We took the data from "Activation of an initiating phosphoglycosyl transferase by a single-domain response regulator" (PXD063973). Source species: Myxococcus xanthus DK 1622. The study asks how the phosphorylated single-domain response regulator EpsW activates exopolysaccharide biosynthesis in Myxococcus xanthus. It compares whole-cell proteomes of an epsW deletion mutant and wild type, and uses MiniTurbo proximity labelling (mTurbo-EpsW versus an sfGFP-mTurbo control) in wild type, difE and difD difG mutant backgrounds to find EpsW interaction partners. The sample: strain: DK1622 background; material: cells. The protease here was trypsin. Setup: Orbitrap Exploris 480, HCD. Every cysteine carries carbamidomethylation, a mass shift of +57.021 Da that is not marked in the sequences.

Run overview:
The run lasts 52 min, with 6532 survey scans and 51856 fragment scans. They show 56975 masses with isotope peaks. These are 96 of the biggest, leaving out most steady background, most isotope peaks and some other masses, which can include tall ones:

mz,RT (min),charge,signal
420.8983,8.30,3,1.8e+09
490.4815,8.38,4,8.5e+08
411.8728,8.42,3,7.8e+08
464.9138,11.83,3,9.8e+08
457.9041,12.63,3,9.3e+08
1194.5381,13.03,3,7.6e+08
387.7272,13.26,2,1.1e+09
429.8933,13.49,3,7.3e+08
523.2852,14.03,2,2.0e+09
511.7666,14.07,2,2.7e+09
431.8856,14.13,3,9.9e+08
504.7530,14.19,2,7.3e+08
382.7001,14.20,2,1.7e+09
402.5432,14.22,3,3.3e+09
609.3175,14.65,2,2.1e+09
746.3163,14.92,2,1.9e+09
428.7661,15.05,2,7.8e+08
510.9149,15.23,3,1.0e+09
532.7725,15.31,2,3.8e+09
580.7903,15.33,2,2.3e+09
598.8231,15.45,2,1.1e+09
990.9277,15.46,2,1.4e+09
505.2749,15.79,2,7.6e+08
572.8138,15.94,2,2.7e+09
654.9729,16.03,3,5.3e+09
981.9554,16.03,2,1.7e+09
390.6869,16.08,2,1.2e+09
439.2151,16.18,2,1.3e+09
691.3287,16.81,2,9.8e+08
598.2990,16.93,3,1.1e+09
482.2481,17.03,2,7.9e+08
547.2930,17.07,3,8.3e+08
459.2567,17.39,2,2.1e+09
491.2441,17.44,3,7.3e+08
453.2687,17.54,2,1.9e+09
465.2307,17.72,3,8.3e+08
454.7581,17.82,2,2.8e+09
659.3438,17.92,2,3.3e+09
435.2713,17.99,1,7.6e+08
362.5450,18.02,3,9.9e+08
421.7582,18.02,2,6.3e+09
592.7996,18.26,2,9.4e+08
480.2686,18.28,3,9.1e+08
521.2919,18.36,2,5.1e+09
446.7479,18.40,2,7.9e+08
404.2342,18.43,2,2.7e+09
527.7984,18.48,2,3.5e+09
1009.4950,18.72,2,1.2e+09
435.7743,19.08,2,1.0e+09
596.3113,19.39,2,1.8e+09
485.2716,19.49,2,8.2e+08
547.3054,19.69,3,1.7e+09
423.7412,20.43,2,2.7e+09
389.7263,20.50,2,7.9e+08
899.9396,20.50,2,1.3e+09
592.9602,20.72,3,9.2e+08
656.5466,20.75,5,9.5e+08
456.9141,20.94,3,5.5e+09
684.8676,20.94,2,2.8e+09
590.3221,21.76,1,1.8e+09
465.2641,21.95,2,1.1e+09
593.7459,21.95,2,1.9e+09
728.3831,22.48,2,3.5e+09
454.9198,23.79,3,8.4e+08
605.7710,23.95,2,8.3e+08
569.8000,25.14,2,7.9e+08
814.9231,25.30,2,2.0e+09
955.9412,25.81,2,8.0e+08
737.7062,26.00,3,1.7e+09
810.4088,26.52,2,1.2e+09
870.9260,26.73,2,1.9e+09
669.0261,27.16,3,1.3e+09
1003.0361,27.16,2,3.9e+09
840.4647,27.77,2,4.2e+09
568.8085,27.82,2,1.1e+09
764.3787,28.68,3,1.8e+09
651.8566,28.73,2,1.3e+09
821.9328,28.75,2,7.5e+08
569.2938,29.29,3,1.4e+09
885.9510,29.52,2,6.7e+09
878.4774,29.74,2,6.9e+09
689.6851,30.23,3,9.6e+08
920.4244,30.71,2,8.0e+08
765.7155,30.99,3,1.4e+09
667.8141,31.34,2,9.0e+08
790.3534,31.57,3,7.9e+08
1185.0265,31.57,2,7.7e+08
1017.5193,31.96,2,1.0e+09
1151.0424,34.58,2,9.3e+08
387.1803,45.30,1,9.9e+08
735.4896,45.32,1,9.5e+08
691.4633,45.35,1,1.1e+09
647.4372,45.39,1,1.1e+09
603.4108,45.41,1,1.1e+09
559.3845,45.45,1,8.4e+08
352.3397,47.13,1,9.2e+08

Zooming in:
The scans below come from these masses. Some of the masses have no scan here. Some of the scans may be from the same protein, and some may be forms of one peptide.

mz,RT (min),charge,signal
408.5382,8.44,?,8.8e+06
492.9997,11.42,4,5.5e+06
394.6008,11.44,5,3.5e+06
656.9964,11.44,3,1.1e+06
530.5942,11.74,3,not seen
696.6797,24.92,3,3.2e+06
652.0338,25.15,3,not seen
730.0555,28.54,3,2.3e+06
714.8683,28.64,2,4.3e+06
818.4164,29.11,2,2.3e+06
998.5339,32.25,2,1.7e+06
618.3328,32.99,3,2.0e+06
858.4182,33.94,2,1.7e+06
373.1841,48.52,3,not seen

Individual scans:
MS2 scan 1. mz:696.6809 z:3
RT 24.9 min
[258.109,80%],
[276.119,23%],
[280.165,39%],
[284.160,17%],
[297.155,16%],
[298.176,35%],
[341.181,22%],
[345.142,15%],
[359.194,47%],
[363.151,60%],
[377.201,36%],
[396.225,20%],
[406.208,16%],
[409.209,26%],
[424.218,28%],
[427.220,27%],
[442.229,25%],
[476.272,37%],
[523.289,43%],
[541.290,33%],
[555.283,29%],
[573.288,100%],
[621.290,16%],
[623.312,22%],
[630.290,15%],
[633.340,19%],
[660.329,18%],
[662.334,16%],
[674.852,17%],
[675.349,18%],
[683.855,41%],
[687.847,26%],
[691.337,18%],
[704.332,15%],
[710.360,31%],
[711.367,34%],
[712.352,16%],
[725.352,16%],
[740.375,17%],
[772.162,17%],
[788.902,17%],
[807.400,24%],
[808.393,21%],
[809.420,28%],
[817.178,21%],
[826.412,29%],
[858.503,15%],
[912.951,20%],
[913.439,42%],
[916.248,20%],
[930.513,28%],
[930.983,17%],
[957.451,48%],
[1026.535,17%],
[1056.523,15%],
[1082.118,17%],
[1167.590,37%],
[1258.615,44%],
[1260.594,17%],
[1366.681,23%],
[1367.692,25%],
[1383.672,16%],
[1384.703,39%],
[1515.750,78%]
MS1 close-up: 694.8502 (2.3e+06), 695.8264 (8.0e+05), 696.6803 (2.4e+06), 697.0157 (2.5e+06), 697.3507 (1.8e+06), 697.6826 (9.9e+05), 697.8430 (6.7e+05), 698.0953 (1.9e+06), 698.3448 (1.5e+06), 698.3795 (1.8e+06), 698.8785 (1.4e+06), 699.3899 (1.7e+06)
Peptide: no peptide assigned

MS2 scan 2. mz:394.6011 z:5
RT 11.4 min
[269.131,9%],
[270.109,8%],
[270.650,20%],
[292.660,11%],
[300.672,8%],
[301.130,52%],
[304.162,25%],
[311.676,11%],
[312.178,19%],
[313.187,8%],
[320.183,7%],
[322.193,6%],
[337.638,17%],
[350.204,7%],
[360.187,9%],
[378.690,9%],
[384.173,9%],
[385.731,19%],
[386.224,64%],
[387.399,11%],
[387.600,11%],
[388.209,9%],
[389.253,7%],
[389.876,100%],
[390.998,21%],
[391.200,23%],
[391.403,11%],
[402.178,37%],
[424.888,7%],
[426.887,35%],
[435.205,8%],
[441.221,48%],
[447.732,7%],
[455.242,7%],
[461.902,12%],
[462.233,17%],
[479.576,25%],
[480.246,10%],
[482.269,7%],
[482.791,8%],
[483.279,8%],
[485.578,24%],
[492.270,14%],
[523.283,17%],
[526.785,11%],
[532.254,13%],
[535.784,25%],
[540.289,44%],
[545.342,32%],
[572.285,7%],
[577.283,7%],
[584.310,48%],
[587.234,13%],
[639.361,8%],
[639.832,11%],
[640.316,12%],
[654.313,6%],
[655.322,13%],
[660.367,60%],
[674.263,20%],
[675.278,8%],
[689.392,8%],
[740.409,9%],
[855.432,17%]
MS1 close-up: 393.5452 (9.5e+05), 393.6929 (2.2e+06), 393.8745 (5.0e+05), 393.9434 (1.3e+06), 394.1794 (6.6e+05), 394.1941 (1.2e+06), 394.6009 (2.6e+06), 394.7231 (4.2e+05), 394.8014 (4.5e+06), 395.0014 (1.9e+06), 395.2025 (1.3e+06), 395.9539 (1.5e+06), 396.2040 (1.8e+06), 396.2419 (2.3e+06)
Peptide: YHTLGTEPSKDTVVHER, almost certain
Peaks accounted for:
y4++ 270.650
b2 301.130
y2 304.162
int(PSK) 313.187
y5++ 320.183
y10+++ 389.876
p-H2O^5 390.998
p-NH3^5 391.200
p-NH3^5 isotope 391.403
b3 402.178
y3 441.221
y13+++ 485.578
y8++ 492.270
y9-H2O++ 526.785
y9++ 535.784
y4 540.289
b5 572.285
y10++ 584.310
y5 639.361
y11-H2O++ 639.832
y11-NH3++ 640.316
b6-H2O 655.322
y6 740.409
y7 855.432

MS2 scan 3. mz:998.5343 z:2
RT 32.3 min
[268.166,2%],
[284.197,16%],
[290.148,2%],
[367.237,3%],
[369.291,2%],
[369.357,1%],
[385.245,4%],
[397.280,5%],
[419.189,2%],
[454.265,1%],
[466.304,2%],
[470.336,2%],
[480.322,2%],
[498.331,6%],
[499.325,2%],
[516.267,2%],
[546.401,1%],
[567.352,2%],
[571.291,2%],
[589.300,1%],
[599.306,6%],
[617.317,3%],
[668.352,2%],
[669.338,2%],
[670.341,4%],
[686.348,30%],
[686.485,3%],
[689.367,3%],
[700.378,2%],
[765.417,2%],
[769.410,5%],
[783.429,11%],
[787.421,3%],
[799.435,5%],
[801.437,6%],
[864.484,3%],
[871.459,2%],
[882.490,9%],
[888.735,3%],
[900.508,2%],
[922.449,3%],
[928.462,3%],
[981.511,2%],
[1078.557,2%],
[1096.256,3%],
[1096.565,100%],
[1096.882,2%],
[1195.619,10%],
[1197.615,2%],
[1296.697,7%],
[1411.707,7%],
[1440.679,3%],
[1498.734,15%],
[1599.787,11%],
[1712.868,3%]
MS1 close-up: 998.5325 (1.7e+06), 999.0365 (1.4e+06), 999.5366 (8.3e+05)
Peptide: AIVLTSDTVPAEIPGLEDR, almost certain
Peaks accounted for:
int(VPA) 268.166
b3 284.197
y2 290.148
b4 397.280
y3 419.189
a5 470.336
b5-H2O 480.322
b5 498.331
b6-H2O 567.352
y5-H2O 571.291
y5 589.300
y6 686.348
b7 700.378
b8-H2O 783.429
y7 799.435
b8 801.437
b9-H2O 882.490
b9 900.508
y8 928.462
y9-H2O 981.511
y10-H2O 1078.557
y10 1096.565
y11 1195.619
b12 1197.615
y12 1296.697
y13 1411.707
y14 1498.734
y15 1599.787
y16 1712.868

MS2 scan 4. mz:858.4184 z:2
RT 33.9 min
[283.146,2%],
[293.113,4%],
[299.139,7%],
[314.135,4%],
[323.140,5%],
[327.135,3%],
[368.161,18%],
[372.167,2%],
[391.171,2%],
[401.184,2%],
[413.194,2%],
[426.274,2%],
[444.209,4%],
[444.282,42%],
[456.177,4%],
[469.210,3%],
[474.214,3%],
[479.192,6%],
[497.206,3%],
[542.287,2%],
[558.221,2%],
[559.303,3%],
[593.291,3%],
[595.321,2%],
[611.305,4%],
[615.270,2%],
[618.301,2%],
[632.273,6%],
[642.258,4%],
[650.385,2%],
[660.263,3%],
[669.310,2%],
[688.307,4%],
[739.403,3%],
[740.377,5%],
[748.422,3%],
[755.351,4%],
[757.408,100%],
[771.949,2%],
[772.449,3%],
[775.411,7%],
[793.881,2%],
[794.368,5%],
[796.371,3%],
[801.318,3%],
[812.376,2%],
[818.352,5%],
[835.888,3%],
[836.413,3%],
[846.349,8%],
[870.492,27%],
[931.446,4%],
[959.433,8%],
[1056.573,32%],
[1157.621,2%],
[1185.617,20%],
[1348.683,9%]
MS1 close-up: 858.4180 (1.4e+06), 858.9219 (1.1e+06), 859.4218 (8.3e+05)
Peptide: GFYYEWLPTDPSIK, almost certain
Peaks accounted for:
int(YE) 293.113
int(YY-CO) 299.139
int(PTD) 314.135
int(YY) 327.135
b3 368.161
y4-H2O 426.274
y4 444.282
int(YYE) 456.177
int(YEW) 479.192
y5-NH3 542.287
y5 559.303
int(PTDPSI) 611.305
a5 632.273
b5-H2O 642.258
b5 660.263
y7-H2O 739.403
y7-NH3 740.377
y7 757.408
a6 818.352
b6 846.349
y8 870.492
b7 959.433
y9 1056.573
y10 1185.617
y11 1348.683

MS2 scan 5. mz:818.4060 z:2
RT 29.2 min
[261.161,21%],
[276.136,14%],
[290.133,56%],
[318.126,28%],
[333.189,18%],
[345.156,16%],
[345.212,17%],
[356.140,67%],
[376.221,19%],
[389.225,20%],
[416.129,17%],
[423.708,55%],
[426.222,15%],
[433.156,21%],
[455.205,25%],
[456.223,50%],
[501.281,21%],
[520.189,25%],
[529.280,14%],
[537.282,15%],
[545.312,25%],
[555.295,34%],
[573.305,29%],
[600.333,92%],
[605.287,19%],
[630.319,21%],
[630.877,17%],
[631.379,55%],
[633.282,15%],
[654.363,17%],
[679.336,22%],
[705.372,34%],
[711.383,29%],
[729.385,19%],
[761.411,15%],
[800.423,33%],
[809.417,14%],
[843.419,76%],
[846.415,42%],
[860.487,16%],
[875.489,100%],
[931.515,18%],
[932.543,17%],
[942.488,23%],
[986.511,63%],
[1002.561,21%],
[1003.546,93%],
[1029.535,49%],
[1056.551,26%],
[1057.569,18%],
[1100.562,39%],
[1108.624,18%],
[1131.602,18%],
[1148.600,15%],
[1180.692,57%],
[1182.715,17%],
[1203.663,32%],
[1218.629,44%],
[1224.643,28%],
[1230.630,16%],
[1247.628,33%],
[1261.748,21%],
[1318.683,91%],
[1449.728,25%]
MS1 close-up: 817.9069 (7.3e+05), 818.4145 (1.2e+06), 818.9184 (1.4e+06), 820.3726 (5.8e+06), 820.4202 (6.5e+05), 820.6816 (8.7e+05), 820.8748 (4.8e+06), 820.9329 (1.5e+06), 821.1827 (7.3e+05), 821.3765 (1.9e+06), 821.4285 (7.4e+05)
Peptide: WMDSIQGLDTLQTK, almost certain
Peaks accounted for:
a2 290.133
b2 318.126
y3 376.221
b3 433.156
b4 520.189
y6 705.372
y8 875.489
y9-NH3 986.511
y9 1003.546
y11 1203.663
y12 1318.683
y13 1449.728

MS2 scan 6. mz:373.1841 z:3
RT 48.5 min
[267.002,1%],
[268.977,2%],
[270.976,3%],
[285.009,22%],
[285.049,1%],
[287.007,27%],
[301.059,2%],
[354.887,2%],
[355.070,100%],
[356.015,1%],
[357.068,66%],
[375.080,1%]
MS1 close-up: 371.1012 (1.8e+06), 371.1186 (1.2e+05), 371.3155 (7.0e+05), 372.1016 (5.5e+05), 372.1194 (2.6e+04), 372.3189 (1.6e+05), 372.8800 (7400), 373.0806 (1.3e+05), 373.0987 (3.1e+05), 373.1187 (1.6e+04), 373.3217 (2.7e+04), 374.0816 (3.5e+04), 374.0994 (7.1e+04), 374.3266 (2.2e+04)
Peptide: none found

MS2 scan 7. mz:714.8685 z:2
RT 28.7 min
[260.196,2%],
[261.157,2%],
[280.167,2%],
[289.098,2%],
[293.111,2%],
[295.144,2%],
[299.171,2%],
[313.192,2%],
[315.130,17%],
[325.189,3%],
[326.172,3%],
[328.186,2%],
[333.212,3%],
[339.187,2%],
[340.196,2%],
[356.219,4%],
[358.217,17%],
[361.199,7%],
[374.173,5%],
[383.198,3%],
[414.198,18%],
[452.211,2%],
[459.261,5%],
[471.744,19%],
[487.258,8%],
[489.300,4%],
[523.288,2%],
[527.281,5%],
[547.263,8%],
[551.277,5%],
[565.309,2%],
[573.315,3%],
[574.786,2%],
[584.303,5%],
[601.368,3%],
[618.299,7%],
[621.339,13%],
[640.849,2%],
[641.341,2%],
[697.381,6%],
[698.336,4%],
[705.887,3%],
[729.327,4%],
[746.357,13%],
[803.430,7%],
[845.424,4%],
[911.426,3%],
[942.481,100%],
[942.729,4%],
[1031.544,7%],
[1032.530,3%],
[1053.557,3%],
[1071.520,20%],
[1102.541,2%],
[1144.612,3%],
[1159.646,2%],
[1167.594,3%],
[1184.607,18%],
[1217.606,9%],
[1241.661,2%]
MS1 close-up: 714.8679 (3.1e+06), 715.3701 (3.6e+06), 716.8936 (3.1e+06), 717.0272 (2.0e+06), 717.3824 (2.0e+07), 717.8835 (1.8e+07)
Peptide: MLLEPVQAGEWR, almost certain
Peaks accounted for:
int(VQA) 299.171
int(PVQ) 325.189
int(EPV) 326.172
int(LLE) 356.219
b3 358.217
y2 361.199
a4 459.261
y8++ 471.744
b4 487.258
y4 547.263
y5 618.299
y6-NH3 729.327
y6 746.357
y7 845.424
y8 942.481
y9 1071.520
y10 1184.607

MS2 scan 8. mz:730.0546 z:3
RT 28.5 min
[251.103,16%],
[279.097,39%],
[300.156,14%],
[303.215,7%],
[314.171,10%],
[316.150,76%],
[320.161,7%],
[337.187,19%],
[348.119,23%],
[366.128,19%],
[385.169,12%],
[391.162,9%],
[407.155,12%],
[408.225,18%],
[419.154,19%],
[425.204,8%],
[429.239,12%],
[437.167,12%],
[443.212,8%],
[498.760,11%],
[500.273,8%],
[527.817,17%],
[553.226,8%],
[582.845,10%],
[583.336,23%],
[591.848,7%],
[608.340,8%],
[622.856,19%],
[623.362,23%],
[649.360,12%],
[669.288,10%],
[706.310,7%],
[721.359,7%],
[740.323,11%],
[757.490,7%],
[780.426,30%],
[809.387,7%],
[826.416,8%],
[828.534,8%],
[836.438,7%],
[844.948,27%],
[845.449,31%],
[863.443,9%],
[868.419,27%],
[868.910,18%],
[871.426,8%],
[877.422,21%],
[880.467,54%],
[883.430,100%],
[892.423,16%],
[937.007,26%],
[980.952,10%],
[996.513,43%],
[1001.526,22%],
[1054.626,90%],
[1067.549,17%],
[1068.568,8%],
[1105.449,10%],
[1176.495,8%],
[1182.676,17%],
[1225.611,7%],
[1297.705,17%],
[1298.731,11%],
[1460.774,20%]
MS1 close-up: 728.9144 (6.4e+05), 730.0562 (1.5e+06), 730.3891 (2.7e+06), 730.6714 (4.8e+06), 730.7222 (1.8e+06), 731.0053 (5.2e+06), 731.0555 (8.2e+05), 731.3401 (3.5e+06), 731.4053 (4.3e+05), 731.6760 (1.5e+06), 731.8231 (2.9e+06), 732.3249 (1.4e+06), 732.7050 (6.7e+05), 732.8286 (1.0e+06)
Peptide: SVEIAEVYDQPEALEVIKR, almost certain
Peaks accounted for:
int(YD-CO) 251.103
int(YD) 279.097
int(AEV) 300.156
y2 303.215
int(EIA) 314.171
b3 316.150
int(YDQ) 407.155
b4 429.239
int(EIAE) 443.212
b5 500.273
y9++ 527.817
y10-H2O++ 582.845
y10-NH3++ 583.336
y10++ 591.848
y11++ 649.360
y6 757.490
y13++ 780.426
y7 828.534
y14-NH3++ 836.438
y14++ 844.948
y14++ isotope 845.449
y15++ 880.467
y16++ 937.007
y17++ 1001.526
y9 1054.626
y10 1182.676
y11 1297.705
y12 1460.774

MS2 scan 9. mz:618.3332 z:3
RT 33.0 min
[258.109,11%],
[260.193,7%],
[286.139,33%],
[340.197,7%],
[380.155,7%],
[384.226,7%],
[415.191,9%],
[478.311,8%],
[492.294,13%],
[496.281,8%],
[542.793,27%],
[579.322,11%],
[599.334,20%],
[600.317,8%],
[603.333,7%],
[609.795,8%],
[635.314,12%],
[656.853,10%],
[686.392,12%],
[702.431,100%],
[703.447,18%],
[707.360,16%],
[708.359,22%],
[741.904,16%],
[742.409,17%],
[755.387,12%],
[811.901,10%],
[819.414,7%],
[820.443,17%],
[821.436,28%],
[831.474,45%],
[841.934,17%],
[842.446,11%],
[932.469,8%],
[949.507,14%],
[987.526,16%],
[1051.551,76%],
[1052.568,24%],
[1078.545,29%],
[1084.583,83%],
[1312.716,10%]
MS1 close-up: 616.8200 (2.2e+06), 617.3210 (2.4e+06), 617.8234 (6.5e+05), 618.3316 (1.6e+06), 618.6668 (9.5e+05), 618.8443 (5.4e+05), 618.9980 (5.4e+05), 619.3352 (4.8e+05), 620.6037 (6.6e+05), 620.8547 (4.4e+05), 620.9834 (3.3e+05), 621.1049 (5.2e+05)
Peptide: AVAEGLDLPDSVAHFIAK, highly likely
Peaks accounted for:
int(AEG) 258.109
int(GLD) 286.139
y4 478.311
y10++ 542.793
y11++ 599.334
y12++ 656.853
y6 686.392
y14++ 741.904
y14++ isotope 742.409
y16++ 841.934
y9 987.526
y10 1084.583
y12 1312.716

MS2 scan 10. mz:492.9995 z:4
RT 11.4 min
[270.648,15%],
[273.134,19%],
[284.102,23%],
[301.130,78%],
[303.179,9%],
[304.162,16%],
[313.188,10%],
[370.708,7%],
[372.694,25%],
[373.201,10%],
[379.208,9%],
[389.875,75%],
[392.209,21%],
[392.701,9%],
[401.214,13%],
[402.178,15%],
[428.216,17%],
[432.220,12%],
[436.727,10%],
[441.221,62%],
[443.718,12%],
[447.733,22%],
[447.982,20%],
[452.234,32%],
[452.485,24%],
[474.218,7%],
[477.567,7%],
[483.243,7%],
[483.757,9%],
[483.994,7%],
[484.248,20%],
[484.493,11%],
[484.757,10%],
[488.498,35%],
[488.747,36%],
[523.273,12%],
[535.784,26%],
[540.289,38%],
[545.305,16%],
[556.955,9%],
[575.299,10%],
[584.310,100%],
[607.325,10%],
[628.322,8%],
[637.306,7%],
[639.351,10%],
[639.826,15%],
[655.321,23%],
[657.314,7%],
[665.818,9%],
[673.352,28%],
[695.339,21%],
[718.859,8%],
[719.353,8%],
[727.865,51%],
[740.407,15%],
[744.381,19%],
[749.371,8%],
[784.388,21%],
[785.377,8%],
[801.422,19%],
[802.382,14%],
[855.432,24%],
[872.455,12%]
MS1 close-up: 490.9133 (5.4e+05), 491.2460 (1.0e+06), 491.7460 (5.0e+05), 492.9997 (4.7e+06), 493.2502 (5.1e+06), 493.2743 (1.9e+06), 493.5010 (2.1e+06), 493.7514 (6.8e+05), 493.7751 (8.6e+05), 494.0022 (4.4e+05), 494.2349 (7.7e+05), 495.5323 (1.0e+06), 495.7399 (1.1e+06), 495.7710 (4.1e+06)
Same neutral mass as scan 2, at another charge and at about the same time. Recurring here: that scan's y3, y4, y4++, y6, y7, y9++, y10++ and y10+++.
Peptide: YHTLGTEPSKDTVVHER, almost certain
Peaks accounted for:
y4++ 270.648
a2 273.134
b2 301.130
y2 304.162
y6++ 370.708
y10+++ 389.875
b3 402.178
y7++ 428.216
y3 441.221
y16++++ 452.234
y16++++ isotope 452.485
y8-NH3++ 483.757
p-H2O++++ 488.498
p-NH3++++ 488.747
y14+++ 523.273
y9++ 535.784
y4 540.289
y15+++ 556.955
y10-H2O++ 575.299
y10++ 584.310
y11-H2O++ 639.826
b6-H2O 655.321
b12++ 665.818
y13-H2O++ 718.859
y13-NH3++ 719.353
y13++ 727.865
y6 740.407
y7 855.432
Likely interfering peptide: LAQQLEQR (2+), giving y2 303.179, b3 313.188, y3 432.220, y4 545.305, y6 801.422, y7 872.455

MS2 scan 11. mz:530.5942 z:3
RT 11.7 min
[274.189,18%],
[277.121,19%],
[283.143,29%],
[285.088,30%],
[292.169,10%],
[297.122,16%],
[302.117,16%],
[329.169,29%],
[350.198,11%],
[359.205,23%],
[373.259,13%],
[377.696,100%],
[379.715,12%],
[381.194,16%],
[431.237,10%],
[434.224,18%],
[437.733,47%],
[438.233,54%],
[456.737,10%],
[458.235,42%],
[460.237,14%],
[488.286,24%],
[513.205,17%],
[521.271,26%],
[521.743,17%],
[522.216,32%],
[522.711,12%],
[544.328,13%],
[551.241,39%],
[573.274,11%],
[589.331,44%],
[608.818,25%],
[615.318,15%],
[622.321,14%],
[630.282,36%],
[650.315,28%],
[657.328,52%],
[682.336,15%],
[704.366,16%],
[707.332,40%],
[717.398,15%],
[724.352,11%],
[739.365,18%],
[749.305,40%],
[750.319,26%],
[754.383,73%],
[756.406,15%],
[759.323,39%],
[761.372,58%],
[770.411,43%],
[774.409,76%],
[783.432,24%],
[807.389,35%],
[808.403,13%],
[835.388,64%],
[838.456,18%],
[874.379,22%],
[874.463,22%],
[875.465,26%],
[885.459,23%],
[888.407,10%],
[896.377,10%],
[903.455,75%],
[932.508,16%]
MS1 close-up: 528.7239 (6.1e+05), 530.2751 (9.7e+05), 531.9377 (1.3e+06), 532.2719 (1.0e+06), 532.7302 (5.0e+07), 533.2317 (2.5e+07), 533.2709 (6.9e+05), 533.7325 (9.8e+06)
Peptide: RYACVGQPPEAANR picked at isotope +1, highly likely
Peaks accounted for:
y6++ 329.169
y7++ 377.696
y4 431.237
b4 551.241
b5 650.315
y6 657.328
b6 707.332
y7 754.383
a7 807.389
b7 835.388

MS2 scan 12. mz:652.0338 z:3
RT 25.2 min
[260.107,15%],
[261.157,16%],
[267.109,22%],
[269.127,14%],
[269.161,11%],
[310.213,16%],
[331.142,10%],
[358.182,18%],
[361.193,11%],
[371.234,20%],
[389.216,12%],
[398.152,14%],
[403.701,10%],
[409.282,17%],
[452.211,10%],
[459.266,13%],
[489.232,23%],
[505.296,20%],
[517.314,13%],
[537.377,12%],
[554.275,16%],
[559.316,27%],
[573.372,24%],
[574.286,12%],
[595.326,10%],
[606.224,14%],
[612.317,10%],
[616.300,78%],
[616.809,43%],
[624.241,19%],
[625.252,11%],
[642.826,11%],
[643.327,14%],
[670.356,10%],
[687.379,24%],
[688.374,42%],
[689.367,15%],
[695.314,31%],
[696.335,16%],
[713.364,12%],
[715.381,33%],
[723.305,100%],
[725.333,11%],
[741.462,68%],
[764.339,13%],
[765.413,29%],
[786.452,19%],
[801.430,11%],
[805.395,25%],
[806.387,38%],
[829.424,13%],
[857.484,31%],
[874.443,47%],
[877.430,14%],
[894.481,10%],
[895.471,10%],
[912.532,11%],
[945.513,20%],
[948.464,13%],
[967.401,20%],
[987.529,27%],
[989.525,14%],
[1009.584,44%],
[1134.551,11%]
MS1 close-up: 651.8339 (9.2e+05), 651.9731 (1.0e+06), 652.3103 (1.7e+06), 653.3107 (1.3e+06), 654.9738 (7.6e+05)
Peptide: KFVAAVQNSPGNPATALLR, highly likely
Peaks accounted for:
y7++ 371.234
y10++ 505.296
b5 517.314
y5 573.372
y7 741.462
y9 912.532
b9 945.513
y10 1009.584

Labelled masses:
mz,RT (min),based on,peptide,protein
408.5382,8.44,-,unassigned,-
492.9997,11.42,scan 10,YHTLGTEPSKDTVVHER,pep
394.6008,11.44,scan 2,YHTLGTEPSKDTVVHER,pep
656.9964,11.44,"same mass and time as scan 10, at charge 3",YHTLGTEPSKDTVVHER,pep
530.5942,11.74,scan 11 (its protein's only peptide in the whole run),RYACVGQPPEAANR picked at isotope +1,DUF2378 family protein (Q1D9R6) (rests on one peptide)
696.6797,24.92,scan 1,unassigned,-
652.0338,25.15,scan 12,KFVAAVQNSPGNPATALLR,pep
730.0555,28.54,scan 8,SVEIAEVYDQPEALEVIKR,ppa
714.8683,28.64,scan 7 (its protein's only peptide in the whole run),MLLEPVQAGEWR,DUF2378 family protein (Q1D9R6) (rests on one peptide)
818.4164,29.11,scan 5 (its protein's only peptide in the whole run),WMDSIQGLDTLQTK,Ribonucleoside-diphosphate reductase subunit beta (Q1D2B0) (rests on one peptide)
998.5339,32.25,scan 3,AIVLTSDTVPAEIPGLEDR,dnaA
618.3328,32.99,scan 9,AVAEGLDLPDSVAHFIAK,dnaA
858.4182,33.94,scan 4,GFYYEWLPTDPSIK,pep
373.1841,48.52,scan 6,unassigned,-

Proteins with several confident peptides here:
- Scans 2, 4, 10 and 12: 3 peptides of prolyl oligopeptidase (pep, Q1DAS8). These scans cover residues 181-194, 206-222 and 626-644 of its 689 residues.
- Scans 3 and 9: 2 peptides of Chromosomal replication initiator protein DnaA (dnaA, Q1DGD6). These scans cover residues 247-265 and 294-311 of its 450 residues.
- Scans 7 and 11: 2 peptides of DUF2378 family protein (MXAN_2387, Q1D9R6). These scans cover residues 75-88 and 136-147 of its 196 residues.